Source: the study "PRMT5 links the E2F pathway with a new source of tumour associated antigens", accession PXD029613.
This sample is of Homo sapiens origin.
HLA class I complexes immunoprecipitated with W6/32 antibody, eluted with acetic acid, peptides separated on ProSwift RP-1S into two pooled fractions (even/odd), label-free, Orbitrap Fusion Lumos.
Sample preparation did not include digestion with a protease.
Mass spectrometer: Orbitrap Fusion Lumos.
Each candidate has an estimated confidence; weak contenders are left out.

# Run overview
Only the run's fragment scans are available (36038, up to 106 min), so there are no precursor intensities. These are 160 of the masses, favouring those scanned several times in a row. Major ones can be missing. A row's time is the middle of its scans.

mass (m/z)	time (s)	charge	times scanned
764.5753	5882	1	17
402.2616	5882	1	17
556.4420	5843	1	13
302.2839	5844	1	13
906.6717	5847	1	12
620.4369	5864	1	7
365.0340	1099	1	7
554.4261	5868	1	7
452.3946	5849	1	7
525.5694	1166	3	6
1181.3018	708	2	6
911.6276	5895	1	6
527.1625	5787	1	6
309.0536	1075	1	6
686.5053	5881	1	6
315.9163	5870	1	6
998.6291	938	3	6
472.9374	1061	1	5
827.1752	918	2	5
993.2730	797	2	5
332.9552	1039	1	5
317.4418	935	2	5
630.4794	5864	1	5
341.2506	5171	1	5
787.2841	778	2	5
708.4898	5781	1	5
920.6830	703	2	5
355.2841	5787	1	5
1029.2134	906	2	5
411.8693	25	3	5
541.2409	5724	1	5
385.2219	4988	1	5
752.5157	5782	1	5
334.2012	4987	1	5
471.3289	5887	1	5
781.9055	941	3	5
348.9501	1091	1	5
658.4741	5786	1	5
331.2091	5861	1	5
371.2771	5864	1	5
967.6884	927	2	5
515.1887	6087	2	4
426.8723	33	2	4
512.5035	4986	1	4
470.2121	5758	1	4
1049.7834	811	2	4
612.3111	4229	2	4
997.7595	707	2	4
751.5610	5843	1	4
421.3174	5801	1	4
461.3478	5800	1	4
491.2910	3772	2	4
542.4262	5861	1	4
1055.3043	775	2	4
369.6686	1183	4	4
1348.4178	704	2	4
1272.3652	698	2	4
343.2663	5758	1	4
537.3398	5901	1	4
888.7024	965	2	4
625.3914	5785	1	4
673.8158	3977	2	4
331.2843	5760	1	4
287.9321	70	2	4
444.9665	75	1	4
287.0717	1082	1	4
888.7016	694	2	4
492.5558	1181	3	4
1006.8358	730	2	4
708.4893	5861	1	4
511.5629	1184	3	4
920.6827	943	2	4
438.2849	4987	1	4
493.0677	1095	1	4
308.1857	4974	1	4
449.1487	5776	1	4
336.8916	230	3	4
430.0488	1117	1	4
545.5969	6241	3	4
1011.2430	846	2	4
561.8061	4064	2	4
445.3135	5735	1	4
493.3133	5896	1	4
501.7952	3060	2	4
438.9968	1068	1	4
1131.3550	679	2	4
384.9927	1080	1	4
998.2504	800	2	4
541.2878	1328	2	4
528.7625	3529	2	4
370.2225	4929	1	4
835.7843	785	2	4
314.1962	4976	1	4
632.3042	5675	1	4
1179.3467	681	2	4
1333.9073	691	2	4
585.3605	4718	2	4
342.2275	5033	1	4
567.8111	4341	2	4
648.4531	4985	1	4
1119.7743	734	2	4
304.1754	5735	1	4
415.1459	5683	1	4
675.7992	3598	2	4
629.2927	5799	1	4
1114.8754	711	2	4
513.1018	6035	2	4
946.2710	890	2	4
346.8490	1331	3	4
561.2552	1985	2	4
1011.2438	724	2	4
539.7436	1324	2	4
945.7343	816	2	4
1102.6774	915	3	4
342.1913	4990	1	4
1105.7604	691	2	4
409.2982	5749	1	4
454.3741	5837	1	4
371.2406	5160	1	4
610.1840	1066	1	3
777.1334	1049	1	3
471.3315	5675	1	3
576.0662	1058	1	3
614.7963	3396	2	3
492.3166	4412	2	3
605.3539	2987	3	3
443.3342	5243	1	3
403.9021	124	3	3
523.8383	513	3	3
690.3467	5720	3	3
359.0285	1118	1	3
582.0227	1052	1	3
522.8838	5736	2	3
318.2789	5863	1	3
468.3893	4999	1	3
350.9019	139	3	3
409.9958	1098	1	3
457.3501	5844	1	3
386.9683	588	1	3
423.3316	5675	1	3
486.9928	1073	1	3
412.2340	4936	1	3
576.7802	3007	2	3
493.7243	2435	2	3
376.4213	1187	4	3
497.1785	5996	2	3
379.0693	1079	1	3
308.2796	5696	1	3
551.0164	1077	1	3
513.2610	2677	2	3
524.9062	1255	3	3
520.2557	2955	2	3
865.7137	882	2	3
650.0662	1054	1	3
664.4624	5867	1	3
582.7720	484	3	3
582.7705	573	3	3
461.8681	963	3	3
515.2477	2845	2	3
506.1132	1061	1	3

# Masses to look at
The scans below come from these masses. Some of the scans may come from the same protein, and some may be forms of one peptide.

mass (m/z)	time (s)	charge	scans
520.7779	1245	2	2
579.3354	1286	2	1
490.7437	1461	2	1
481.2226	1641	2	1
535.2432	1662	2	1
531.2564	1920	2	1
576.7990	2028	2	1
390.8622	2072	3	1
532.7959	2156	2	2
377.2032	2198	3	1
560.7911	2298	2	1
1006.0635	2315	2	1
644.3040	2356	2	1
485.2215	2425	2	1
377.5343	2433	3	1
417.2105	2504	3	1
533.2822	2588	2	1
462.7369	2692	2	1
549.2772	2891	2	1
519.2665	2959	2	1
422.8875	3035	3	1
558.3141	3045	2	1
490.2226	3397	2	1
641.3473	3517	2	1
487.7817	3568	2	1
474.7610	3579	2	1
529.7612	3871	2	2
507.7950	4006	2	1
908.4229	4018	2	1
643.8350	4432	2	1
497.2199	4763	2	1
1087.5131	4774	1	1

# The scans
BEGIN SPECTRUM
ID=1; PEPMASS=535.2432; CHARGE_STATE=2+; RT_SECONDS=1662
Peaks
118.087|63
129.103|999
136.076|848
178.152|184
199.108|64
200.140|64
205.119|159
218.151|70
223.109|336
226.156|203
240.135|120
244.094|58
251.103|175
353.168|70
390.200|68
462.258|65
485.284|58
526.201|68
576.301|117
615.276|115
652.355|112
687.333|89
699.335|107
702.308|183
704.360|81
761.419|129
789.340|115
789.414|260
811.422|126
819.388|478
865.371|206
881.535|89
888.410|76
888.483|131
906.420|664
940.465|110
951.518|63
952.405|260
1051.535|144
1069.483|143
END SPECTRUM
Peak assignments: y1 (118.087); y2 (205.119); y4 (462.258); y5 (576.301); y6 (704.360); y7 (819.388); y8 (906.420); b2 (251.103); b7 (865.371); b8 (952.405); y6-NH3 (687.333); y8-H2O (888.410); a2 (223.109); prec (1069.483); internal DQ (244.094); immonium Y (136.076)
Assignment: YSDQNKESV
Conf.: confident, 99%
Other candidates: none

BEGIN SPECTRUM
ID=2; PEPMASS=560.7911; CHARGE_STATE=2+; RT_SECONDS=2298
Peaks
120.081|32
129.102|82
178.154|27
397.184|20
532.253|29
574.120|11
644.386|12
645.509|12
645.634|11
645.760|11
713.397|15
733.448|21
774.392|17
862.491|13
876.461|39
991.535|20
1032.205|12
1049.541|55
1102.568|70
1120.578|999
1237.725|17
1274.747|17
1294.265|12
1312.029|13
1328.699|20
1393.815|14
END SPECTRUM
Peak assignments: y6 (733.448); y7 (862.491); y8 (991.535); prec (1120.578); immonium F (120.081)
Assignment: EEEFRRLAA
Conf.: fairly confident, 90%
Other candidates: none

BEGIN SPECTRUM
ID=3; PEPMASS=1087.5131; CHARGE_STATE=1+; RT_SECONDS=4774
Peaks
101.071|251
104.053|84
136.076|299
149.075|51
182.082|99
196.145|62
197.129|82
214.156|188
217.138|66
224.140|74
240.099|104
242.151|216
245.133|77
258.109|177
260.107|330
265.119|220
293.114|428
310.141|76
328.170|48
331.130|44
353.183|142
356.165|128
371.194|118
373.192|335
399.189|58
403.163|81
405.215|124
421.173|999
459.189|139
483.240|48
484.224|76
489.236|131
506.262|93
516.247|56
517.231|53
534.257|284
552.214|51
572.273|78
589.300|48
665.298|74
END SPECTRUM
Peak assignments: y1 (182.082); b2 (293.114); b3 (421.173); b4 (534.257); b5 (665.298); y3-H2O (405.215); b4-H2O (516.247); b4-NH3 (517.231); a2 (265.119); a4 (506.262); internal QL-CO (214.156); internal LM-CO (217.138); internal EQ-H2O (240.099); internal QL (242.151); internal LM (245.133); internal EQ (258.109); internal MQ (260.107); internal EQL-H2O (353.183); internal EQL (371.194); internal QLM (373.192); immonium Q (101.071); immonium M (104.053); immonium Y (136.076)
Assignment: YEQLMQLY
Conf.: confident, 99%
Other candidates: none

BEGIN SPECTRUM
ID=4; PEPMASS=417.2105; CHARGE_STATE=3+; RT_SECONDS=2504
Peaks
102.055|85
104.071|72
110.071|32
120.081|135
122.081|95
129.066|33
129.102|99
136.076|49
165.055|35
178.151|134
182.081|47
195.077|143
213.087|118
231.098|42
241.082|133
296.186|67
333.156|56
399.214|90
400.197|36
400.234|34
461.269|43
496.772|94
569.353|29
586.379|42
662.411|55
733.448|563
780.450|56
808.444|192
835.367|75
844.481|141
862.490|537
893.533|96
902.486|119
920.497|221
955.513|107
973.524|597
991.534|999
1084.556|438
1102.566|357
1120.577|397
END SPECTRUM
Relative to scan 2, this peptide measures about 129.04 Da heavier. Shared peaks include that scan's y6, y7 and y8.
Peak assignments: y5 (586.379); y6 (733.448); y7 (862.490); y8 (991.534); y9 (1120.577); y5-NH3 (569.353); y7-H2O (844.481); y8-H2O (973.524); y9-H2O (1102.566); b2-H2O (241.082); a1 (102.055); a2 (231.098); immonium F (120.081)
Assignment: EEEEFRRLAA
Conf.: confident, 99%
Other candidates: none

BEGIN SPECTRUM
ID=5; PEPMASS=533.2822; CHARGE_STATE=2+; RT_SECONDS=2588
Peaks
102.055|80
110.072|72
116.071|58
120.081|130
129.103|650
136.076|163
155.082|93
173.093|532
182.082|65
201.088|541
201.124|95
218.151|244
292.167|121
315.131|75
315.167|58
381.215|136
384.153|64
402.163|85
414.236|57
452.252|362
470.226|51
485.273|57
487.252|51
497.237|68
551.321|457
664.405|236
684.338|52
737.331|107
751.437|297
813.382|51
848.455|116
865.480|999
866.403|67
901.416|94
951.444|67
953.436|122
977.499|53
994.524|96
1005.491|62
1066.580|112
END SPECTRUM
Peak assignments: y2 (218.151); y3 (381.215); y4 (452.252); y5 (551.321); y6 (664.405); y7 (751.437); y8 (865.480); y9 (994.524); b2 (201.088); b3 (315.131); b4 (402.163); y2-NH3 (201.124); y8-NH3 (848.455); y9-NH3 (977.499); b4-H2O (384.153); b5-H2O (497.237); a2 (173.093); internal YK (292.167); internal NSL (315.167); internal NSLV (414.236); immonium E (102.055); immonium Y (136.076)
Assignment: AENSLVAYKA
Conf.: confident, 99%
Other candidates: none

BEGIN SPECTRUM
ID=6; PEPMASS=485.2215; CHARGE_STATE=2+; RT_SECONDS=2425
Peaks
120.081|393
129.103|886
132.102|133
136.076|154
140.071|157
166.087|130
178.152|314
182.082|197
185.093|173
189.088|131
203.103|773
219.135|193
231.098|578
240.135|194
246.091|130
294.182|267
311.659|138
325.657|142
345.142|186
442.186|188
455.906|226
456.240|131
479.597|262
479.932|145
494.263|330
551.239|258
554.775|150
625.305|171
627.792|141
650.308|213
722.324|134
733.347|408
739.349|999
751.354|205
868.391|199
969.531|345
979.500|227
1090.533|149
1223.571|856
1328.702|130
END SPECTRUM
Peak assignments: y1 (166.087); y2 (294.182); y4 (494.263); y5 (625.305); y6 (739.349); y7 (868.391); b2 (231.098); b3 (345.142); y6-NH3 (722.324); a2 (203.103); immonium F (120.081)
Assignment: TENMAEKF
Conf.: confident, 99%
Other candidates: none

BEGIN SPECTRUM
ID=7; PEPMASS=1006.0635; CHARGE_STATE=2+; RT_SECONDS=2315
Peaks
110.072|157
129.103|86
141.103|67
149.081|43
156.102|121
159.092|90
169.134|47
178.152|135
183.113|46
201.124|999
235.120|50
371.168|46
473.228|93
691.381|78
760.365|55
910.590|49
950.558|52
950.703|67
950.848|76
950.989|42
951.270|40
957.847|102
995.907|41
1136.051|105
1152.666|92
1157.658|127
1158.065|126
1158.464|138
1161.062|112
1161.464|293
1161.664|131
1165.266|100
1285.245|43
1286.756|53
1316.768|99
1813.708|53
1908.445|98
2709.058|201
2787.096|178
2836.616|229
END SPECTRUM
Peak assignments: none made
Assignment: unidentified

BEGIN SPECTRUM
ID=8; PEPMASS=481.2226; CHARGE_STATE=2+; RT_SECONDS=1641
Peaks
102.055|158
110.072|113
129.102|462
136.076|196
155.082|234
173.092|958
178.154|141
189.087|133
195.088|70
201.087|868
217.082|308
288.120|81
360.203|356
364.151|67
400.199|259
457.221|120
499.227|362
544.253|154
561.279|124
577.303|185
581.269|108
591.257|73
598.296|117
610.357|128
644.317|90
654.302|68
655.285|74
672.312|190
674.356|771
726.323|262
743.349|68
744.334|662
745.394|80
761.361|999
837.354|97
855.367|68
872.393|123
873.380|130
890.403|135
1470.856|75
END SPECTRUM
Peak assignments: y5 (499.227); y6 (598.296); y7 (761.361); y8 (890.403); b2 (201.087); b3 (364.151); b7 (744.334); b8 (872.393); y3-NH3 (288.120); y6-NH3 (581.269); y7-H2O (743.349); y8-NH3 (873.380); b7-H2O (726.323); b8-NH3 (855.367); a2 (173.092); internal HG (195.088); internal YVH (400.199); internal YVHG (457.221); immonium E (102.055); immonium H (110.072); immonium Y (136.076)
Assignment: AEYVHGSQA
Conf.: confident, 99%
Other candidates: none

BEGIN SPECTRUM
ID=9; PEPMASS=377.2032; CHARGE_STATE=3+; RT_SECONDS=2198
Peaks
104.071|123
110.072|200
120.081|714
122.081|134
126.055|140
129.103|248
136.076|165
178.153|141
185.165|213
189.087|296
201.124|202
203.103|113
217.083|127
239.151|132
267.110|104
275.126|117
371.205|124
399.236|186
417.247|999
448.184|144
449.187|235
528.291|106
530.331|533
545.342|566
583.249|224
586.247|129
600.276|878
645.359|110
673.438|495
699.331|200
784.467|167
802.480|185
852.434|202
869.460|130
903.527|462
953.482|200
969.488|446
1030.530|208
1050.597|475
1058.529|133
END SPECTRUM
Peak assignments: y3 (417.247); y4 (530.331); y5 (645.359); y8 (1030.530); b3 (371.205); b5 (600.276); b7 (869.460); y3-H2O (399.236); b2-NH3 (239.151); b2-NH3²⁺ (120.081); b5-NH3 (583.249); b7-NH3 (852.434)
Assignment: VRDNDIREL
Conf.: confident, 99%
Other candidates: none

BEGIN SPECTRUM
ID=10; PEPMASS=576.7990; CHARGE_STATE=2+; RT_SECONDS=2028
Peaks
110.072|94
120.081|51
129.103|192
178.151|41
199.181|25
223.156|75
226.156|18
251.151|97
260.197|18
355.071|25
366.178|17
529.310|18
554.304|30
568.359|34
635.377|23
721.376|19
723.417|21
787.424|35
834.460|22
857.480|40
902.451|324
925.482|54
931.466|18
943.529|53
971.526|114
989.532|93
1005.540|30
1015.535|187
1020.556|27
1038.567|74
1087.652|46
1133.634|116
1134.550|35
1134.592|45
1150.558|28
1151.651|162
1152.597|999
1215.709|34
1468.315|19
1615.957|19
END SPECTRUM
Peak assignments: y6 (787.424); y7 (902.451); y8 (1015.535); b2 (251.151); b3 (366.178); b6 (721.376); b7 (834.460); b8 (971.526); a2 (223.156); a8 (943.529); prec (1152.597); immonium H (110.072)
Assignment: HLDAQRLHY
Conf.: confident, 99%
Other candidates: none

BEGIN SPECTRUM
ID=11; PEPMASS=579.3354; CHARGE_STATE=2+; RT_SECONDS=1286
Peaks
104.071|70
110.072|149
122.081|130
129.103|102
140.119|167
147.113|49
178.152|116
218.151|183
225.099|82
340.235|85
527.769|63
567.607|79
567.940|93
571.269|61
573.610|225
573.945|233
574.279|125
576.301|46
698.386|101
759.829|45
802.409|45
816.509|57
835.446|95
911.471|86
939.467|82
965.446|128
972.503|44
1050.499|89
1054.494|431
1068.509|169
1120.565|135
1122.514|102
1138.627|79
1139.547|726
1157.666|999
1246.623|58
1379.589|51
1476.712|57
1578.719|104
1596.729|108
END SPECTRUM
Peak assignments: y6 (816.509); prec (1157.666)
Assignment: (ac)-AEVEQKKKR
Conf.: tentative, 55%
Other candidates: AQRANASRRK [doubtful, 15%]; something else [doubtful, 30%]
Another sequence also explains some of the peaks.

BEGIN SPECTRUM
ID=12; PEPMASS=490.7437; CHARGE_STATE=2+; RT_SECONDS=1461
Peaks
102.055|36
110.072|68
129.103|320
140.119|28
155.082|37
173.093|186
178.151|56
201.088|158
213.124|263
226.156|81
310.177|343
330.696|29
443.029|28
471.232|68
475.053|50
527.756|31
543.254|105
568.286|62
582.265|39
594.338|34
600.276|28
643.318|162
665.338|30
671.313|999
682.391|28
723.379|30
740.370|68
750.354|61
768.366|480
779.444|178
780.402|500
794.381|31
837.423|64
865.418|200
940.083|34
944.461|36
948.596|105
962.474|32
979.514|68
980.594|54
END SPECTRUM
Peak assignments: y2 (213.124); y3 (310.177); y5 (594.338); y6 (723.379); y7 (780.402); b2 (201.088); b5 (543.254); b6 (671.313); b7 (768.366); b8 (865.418); b7-H2O (750.354); a2 (173.093); a6 (643.318); a7 (740.370); a8 (837.423); internal GERQ (471.232); immonium E (102.055)
Assignment: AEGERQPPP
Conf.: confident, 99%
Other candidates: none

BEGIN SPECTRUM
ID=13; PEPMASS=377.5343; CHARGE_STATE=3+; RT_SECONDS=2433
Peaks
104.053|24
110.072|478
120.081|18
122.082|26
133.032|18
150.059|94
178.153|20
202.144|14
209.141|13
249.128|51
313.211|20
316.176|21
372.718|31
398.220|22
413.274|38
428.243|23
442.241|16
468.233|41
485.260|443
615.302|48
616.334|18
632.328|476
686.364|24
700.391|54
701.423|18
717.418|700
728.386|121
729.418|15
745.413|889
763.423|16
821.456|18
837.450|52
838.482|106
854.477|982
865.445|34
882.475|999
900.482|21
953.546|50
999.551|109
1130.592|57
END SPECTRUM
Peak assignments: y1 (150.059); y2 (249.128); b2 (313.211); b4 (485.260); b5 (632.328); b6 (745.413); b7 (882.475); b4-NH3 (468.233); b5-NH3 (615.302); b6-NH3 (728.386); b7-NH3 (865.445); a6 (717.418); a7 (854.477); prec (1130.592); internal FIH (398.220); immonium M (104.053); immonium H (110.072); immonium F (120.081)
Assignment: RRGDFIHVM
Conf.: confident, 99%
Other candidates: none

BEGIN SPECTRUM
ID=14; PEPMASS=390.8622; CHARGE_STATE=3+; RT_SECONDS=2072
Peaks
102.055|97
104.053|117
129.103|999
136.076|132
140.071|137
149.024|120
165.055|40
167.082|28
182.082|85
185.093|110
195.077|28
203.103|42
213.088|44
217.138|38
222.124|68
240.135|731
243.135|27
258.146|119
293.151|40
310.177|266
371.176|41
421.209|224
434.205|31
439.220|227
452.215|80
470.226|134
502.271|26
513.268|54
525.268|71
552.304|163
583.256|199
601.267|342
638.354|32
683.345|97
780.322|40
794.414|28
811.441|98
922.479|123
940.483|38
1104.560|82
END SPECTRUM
Peak assignments: y1 (182.082); y2 (310.177); y3 (439.220); y4 (552.304); y5 (683.345); y6 (811.441); y7 (940.483); y2-NH3 (293.151); y3-H2O (421.209); y6-NH3 (794.414); y7-H2O (922.479); b2-H2O (213.088); b4-H2O (470.226); b5-H2O (601.267); a1 (102.055); a2 (203.103); internal EK-H2O (240.135); internal IE (243.135); internal EK (258.146); internal EKMI (502.271); immonium M (104.053); immonium Y (136.076)
Assignment: ETEKMIEKY
Conf.: fairly confident, 90%
Other candidates: none

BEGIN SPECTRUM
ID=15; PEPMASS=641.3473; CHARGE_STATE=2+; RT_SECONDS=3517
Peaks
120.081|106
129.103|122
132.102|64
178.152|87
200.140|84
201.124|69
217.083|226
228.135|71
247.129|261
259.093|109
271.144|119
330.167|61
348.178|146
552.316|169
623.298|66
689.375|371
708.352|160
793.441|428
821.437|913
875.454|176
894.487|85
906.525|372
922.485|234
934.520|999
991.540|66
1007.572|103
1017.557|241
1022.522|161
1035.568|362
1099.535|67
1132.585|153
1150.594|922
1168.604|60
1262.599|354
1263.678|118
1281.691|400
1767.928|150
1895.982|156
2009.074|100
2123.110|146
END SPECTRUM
Peak assignments: y1 (132.102); y2 (247.129); y3 (348.178); b5 (708.352); b6 (821.437); b7 (934.520); b8 (1035.568); b9 (1150.594); y3-H2O (330.167); b8-H2O (1017.557); b9-H2O (1132.585); a6 (793.441); a7 (906.525); a8 (1007.572); prec (1281.691); internal TD (217.083)
Assignment: KRMEYILTDI
Conf.: confident, 99%
Other candidates: none

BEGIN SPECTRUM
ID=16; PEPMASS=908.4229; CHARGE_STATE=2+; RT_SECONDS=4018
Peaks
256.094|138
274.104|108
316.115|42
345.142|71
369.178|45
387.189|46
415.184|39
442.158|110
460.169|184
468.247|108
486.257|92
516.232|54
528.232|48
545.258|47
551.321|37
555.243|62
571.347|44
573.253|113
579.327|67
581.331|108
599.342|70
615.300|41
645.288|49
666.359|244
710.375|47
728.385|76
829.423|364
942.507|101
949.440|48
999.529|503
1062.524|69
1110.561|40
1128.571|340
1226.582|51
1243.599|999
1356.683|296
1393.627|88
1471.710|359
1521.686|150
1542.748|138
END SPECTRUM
Peak assignments: y4 (579.327); y5 (666.359); y6 (829.423); y7 (942.507); y8 (999.529); y9 (1128.571); y10 (1243.599); y11 (1356.683); y12 (1471.710); y13 (1542.748); b3 (274.104); b4 (345.142); b5 (460.169); b6 (573.253); b13 (1393.627); b14 (1521.686); y9-H2O (1110.561); y10-NH3 (1226.582); b3-H2O (256.094); b5-H2O (442.158); b6-H2O (555.243); a6 (545.258); internal EAD (316.115); internal ADID (415.184)
Assignment: GSEADIDEGLYSRQLY
Conf.: confident, 99%
Other candidates: none

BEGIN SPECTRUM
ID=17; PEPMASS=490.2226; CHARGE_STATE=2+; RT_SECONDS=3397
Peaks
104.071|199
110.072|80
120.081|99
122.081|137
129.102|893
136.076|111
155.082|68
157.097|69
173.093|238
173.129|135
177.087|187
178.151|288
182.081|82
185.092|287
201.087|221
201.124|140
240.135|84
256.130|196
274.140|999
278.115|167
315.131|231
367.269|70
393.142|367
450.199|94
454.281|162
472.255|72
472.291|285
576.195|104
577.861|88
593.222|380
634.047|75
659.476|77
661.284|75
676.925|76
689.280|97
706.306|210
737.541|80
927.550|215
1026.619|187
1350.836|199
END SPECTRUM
Peak assignments: y2 (177.087); y3 (274.140); b2 (201.087); b3 (315.131); b5 (593.222); b6 (706.306); y3-H2O (256.130); b5-NH3 (576.195); b6-NH3 (689.280); a2 (173.093); internal NYD (393.142); immonium Y (136.076)
Assignment: AENYDIPSA
Conf.: confident, 99%
Other candidates: none

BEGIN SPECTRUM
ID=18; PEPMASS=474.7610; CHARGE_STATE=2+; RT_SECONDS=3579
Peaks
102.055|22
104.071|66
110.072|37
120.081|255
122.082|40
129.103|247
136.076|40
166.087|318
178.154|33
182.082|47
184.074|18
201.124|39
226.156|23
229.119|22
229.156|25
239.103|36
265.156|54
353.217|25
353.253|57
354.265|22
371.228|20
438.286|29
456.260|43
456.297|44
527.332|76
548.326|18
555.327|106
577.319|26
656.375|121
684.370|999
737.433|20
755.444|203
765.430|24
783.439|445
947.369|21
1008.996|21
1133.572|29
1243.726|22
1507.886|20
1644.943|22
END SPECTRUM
Peak assignments: y1 (166.087); y2 (265.156); b4 (456.260); b5 (555.327); b6 (684.370); b7 (783.439); b7-H2O (765.430); a5 (527.332); a6 (656.375); a7 (755.444); internal VE-CO (201.124); internal VE (229.119); immonium E (102.055); immonium F (120.081)
Assignment: GERLVEVF
Conf.: fairly confident, 85%
Other candidates: something else [doubtful, 15%]

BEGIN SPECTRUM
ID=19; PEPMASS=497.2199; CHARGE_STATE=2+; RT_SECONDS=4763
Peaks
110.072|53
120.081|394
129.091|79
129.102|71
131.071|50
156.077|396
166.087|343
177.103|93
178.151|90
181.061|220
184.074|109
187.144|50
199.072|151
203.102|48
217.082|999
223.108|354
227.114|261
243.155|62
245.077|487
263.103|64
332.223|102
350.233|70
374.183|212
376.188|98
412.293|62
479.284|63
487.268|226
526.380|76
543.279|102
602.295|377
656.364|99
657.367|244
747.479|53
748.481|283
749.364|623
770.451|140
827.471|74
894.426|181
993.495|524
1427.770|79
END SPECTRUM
Peak assignments: y1 (156.077); y2 (227.114); y3 (374.183); y4 (487.268); y5 (602.295); y6 (749.364); b2 (245.077); a2 (217.082); internal FD (263.103); internal FDL (376.188); immonium H (110.072); immonium F (120.081)
Assignment: DEFDLFAH
Conf.: confident, 99%
Other candidates: none

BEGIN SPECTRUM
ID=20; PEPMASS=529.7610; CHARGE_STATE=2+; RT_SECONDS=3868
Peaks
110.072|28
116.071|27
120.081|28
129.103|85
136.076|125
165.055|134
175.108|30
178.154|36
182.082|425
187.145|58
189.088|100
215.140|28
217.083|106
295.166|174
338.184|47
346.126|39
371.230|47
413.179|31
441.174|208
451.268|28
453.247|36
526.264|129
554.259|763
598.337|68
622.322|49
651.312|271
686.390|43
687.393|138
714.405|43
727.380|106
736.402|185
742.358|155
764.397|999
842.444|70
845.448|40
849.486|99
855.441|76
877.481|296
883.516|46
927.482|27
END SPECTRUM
Peak assignments: y1 (116.071); y4 (453.247); y7 (842.444); b2 (217.083); b3 (346.126); a2 (189.088); immonium H (110.072); immonium F (120.081)
Assignment: SEEFLSHLP
Conf.: fairly confident, 90%
Other candidates: none
Further peaks fit a co-eluting peptide: STDHIPILY, 2+, precursor 529.78. Ions: y1 (182.082); y2 (295.166); b4 (441.174); b5 (554.259); b6 (651.312); b7 (764.397); b8 (877.481)

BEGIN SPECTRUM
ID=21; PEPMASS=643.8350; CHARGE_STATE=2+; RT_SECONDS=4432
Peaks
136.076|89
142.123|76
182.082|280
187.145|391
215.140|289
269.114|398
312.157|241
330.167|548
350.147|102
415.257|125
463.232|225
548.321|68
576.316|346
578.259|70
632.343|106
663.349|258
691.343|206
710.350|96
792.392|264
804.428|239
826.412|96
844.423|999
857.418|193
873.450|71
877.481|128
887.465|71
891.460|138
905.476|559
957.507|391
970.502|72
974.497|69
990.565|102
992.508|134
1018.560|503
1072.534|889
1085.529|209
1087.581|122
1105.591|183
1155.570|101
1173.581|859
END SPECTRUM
Peak assignments: y1 (182.082); y2 (269.114); y5 (632.343); y7 (844.423); y8 (957.507); y9 (1072.534); y10 (1173.581); b2 (215.140); b3 (330.167); b7 (792.392); b8 (905.476); b9 (1018.560); b10 (1105.591); y7-H2O (826.412); y10-H2O (1155.570); b3-H2O (312.157); b8-H2O (887.465); b10-H2O (1087.581); a2 (187.145); a8 (877.481); a9 (990.565); internal PDH (350.147); internal LPDH (463.232); internal PDHLL (576.316); internal PDHLLS (663.349); immonium Y (136.076)
Assignment: ITDLPDHLLSY
Conf.: confident, 99%
Other candidates: none
Further peaks fit a co-eluting peptide: TTDLFGRDLSY, 2+, precursor 644.31. Ions: y6 (710.350); y7 (857.418); y8 (970.502); y9 (1085.529)

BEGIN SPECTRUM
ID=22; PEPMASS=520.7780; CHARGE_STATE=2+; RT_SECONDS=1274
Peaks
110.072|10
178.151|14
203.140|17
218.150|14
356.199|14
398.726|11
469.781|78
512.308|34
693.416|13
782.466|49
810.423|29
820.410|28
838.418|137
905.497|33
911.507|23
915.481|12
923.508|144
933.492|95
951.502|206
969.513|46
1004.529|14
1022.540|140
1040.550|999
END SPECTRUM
Peak assignments: y2 (203.140); y7 (782.466); y8 (911.507); b7 (838.418); b8 (951.502); y6-H2O (693.416); b7-H2O (820.410); b8-H2O (933.492); a7 (810.423); a8 (923.508); prec (1040.550); immonium H (110.072)
Assignment: EEARKSHLA
Conf.: confident, 99%
Other candidates: none

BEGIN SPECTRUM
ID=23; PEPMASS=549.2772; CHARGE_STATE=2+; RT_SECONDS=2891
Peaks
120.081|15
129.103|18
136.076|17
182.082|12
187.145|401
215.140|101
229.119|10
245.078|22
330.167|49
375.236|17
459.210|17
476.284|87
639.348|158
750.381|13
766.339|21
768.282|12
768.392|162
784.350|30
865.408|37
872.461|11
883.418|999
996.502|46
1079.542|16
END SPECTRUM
Peak assignments: y3 (375.236); y4 (476.284); y5 (639.348); y6 (768.392); y7 (883.418); y8 (996.502); b2 (215.140); b3 (330.167); b4 (459.210); y6-H2O (750.381); y7-H2O (865.408); a2 (187.145); internal LD (229.119); internal DE (245.078); immonium Y (136.076)
Assignment: TLDEYTTRV
Conf.: confident, 99%
Other candidates: none

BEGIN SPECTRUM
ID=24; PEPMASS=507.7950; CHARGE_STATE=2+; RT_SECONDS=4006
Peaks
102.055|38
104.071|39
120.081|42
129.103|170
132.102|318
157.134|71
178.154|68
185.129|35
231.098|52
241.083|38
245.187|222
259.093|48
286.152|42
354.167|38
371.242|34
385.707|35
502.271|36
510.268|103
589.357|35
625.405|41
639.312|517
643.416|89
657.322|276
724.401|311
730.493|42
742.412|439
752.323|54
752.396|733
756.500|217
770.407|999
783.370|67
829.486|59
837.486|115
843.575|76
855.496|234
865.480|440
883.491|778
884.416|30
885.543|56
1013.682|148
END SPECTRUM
Peak assignments: y1 (132.102); y2 (245.187); y5 (643.416); y6 (756.500); y7 (885.543); b2 (259.093); b5 (657.322); b6 (770.407); b6²⁺ (385.707); b7 (883.491); y5-H2O (625.405); b2-H2O (241.083); b3-H2O (354.167); b4-H2O (510.268); b5-H2O (639.312); b6-H2O (752.396); b7-H2O (865.480); a1 (102.055); a2 (231.098); a6 (742.412); a7 (855.496); internal RE (286.152)
Assignment: EEIREILL
Conf.: confident, 99%
Other candidates: none

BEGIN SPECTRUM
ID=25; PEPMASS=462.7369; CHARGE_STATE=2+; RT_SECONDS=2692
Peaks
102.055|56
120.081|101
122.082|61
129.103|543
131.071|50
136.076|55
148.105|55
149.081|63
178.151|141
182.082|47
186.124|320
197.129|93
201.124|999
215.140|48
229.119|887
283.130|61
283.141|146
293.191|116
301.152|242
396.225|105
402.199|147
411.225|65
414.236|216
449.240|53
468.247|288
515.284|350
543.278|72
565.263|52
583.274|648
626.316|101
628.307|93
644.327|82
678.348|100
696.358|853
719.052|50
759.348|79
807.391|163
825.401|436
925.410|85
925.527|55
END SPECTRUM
Peak assignments: y1 (182.082); y2 (283.130); y3 (411.225); y4 (468.247); y5 (583.274); y6 (696.358); y7 (825.401); b2 (229.119); y5-H2O (565.263); y6-H2O (678.348); y7-H2O (807.391); a2 (201.124); internal GK (186.124); internal DGK (301.152); internal DGKT (402.199); internal IDGK (414.236); immonium E (102.055); immonium Y (136.076)
Assignment: VEIDGKTY
Conf.: confident, 99%
Other candidates: none

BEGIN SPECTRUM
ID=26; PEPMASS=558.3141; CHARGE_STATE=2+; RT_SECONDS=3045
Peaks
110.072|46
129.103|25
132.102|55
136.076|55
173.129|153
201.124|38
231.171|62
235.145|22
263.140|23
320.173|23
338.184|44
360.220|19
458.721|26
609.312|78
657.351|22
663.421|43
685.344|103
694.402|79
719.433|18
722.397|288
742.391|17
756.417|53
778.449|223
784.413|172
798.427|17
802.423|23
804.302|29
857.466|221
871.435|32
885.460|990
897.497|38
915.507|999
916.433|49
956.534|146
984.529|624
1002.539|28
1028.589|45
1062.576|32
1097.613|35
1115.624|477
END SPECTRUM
Peak assignments: y1 (132.102); y2 (231.171); y5 (663.421); y6 (778.449); y7 (915.507); y8 (1028.589); b2 (201.124); b3 (338.184); b5 (609.312); b6 (722.397); b7 (885.460); b8 (984.529); y7-H2O (897.497); b3-H2O (320.173); a2 (173.129); a6 (694.402); a7 (857.466); a8 (956.534); prec (1115.624); internal YV-CO (235.145); internal YV (263.140); immonium H (110.072); immonium Y (136.076)
Assignment: SLHDRIYVI
Conf.: confident, 99%
Other candidates: none

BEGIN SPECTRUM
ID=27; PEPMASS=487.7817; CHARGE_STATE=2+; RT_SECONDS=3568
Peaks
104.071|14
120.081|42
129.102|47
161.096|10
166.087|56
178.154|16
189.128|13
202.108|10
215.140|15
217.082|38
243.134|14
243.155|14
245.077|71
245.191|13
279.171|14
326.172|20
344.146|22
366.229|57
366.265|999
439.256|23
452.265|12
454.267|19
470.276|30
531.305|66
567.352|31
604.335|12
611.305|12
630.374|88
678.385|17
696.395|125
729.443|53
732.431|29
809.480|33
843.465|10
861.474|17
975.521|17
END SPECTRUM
Peak assignments: y1 (166.087); y2 (279.171); y5 (604.335); y6 (732.431); y7 (861.474); b2 (243.134); b5 (567.352); b6 (696.395); b7 (809.480); y7-H2O (843.465); b6-H2O (678.385); a2 (215.140); immonium F (120.081)
Assignment: IEKPVEIF
Conf.: confident, 99%
Other candidates: none

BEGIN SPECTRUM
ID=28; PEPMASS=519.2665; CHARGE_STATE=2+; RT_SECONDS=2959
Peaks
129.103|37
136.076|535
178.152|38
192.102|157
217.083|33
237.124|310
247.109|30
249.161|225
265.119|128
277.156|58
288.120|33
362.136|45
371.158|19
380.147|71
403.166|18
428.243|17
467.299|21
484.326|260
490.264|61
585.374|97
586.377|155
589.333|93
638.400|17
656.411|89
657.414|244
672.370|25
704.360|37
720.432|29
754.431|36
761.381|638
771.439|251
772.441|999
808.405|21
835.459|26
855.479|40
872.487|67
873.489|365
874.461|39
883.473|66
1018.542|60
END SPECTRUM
Peak assignments: y4 (490.264); y5 (589.333); y6 (704.360); y7 (761.381); y8 (874.461); b2 (277.156); y4-NH3²⁺ (237.124); a2 (249.161); immonium Y (136.076)
Assignment: YLGDVSERV
Conf.: confident, 98%
Other candidates: none
Further peaks fit a co-eluting peptide: YTDATPLRV, 2+, precursor 518.28. Ions: b2 (265.119); b3 (380.147); y4 (484.326); y5 (585.374); y6 (656.411); y7 (771.439); y8 (872.487)

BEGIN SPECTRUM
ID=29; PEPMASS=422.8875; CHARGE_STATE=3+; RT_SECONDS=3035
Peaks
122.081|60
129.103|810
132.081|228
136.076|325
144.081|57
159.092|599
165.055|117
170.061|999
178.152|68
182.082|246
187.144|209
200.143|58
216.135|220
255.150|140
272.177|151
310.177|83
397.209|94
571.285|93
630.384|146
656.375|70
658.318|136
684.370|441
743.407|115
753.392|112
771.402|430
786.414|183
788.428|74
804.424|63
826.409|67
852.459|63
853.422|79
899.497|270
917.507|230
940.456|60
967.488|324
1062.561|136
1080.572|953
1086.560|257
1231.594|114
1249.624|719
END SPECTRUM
Peak assignments: y1 (182.082); y2 (310.177); y3 (397.209); y7 (852.459); y8 (967.488); y9 (1080.572); y9-H2O (1062.561); b7-NH3 (853.422); b8-NH3 (940.456); a2 (272.177); immonium Y (136.076); immonium W (159.092)
Assignment: WLDRLGESKY
Conf.: confident, 99%
Other candidates: none

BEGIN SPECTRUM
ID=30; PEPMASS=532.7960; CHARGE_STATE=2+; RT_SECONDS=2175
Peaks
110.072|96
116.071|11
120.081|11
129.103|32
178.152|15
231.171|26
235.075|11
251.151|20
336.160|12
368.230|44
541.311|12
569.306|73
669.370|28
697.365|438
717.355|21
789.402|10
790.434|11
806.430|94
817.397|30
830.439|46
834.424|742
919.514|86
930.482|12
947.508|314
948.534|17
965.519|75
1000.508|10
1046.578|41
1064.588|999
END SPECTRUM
Peak assignments: y2 (231.171); y3 (368.230); b5 (569.306); b6 (697.365); b7 (834.424); b8 (947.508); b7-NH3 (817.397); b8-NH3 (930.482); a5 (541.311); a6 (669.370); a7 (806.430); a8 (919.514); prec (1064.588); internal HL (251.151); immonium H (110.072)
Assignment: RESPVQHLV
Conf.: confident, 99%
Other candidates: none

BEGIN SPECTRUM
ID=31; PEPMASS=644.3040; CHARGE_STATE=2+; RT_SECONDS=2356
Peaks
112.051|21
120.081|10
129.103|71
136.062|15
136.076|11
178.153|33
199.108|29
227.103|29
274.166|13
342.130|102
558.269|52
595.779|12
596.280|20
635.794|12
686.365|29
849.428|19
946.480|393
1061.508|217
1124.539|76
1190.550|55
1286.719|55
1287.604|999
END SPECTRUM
Peak assignments: y4 (558.269); y5 (686.365); y6 (849.428); y7 (946.480); y8 (1061.508); y9 (1190.550); y9²⁺ (595.779); b2 (227.103); b3 (342.130); a2 (199.108); prec-NH3²⁺ (635.794); prec (1287.604); immonium Y (136.076)
Assignment: PEDPYKGYRY
Conf.: confident, 99%
Other candidates: none

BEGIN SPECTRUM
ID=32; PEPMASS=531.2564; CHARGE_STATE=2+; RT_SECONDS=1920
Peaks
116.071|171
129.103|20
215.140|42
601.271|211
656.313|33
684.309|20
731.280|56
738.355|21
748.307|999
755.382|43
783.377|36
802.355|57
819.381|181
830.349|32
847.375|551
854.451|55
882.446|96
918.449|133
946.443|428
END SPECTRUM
Peak assignments: y1 (116.071); y2 (215.140); b5 (601.271); b6 (748.307); b7 (847.375); b8 (946.443); b6-CH4SO (684.309); b6-NH3 (731.280); b7-CH4SO (783.377); b7-NH3 (830.349); b8-CH4SO (882.446); a7 (819.381); a8 (918.449)
Assignment: RESNNM(ox)VVP
Conf.: confident, 99%
Other candidates: none

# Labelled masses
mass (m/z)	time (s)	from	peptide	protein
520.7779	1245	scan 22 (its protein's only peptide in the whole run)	EEARKSHLA	ACIN1 (rests on one peptide)
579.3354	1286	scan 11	(ac)-AEVEQKKKR (uncertain)	RPS15, if the peptide is right
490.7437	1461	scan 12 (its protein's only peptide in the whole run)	AEGERQPPP	PTPA (rests on one peptide)
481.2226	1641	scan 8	AEYVHGSQA	TRIM44
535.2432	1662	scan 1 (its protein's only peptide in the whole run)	YSDQNKESV	STXBP4 (rests on one peptide)
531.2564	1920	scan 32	RESNNM(ox)VVP	MAU2
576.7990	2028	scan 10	HLDAQRLHY	ABCF1
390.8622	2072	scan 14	ETEKMIEKY	SPTBN1 (or a close relative)
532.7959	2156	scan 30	RESPVQHLV	RPAP1
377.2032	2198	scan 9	VRDNDIREL	TCP11L2
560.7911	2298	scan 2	EEEFRRLAA	MCM5
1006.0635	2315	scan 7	unassigned	-
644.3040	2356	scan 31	PEDPYKGYRY	ACACA
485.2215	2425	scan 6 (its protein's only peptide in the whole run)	TENMAEKF	VPS37B (rests on one peptide)
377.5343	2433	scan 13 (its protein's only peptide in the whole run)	RRGDFIHVM	GRB2 (rests on one peptide)
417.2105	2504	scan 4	EEEEFRRLAA	MCM5
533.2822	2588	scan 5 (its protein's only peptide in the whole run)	AENSLVAYKA	YWHAE (rests on one peptide)
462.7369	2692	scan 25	VEIDGKTY	METAP2
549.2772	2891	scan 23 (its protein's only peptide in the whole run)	TLDEYTTRV	NRF1 (rests on one peptide)
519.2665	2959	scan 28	YLGDVSERV	COPA
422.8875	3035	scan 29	WLDRLGESKY	METAP2
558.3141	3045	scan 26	SLHDRIYVI	KLHL12
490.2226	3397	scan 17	AENYDIPSA	UBA1
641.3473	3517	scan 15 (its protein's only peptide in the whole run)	KRMEYILTDI	TUBGCP3 (rests on one peptide)
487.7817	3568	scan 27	IEKPVEIF	METTL14
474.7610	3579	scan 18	GERLVEVF	CAPN6
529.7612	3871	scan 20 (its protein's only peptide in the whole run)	SEEFLSHLP	KIAA1958 (rests on one peptide)
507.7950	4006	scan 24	EEIREILL	TCP11L2
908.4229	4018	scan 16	GSEADIDEGLYSRQLY	UBA1
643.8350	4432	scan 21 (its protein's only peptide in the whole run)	ITDLPDHLLSY	UMAD1 (rests on one peptide)
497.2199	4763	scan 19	DEFDLFAH	ORC4
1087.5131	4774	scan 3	YEQLMQLY	RPS15

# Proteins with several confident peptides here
- Scans 2 and 4: 2 peptides of DNA replication licensing factor MCM5 (MCM5, P33992). These scans cover residues 318-327 of its 734 residues.
- Scans 9 and 24: 2 peptides of T-complex protein 11-like protein 2 (TCP11L2, Q8N4U5). These scans cover residues 134-141 and 193-201 of its 519 residues.
- Scans 16 and 17: 2 peptides of Ubiquitin-like modifier-activating enzyme 1 (UBA1, P22314). These scans cover residues 45-60 and 870-878 of its 1058 residues.
- Scans 25 and 29: 2 peptides of Methionine aminopeptidase 2 (METAP2, P50579). These scans cover residues 313-320 and 419-428 of its 478 residues.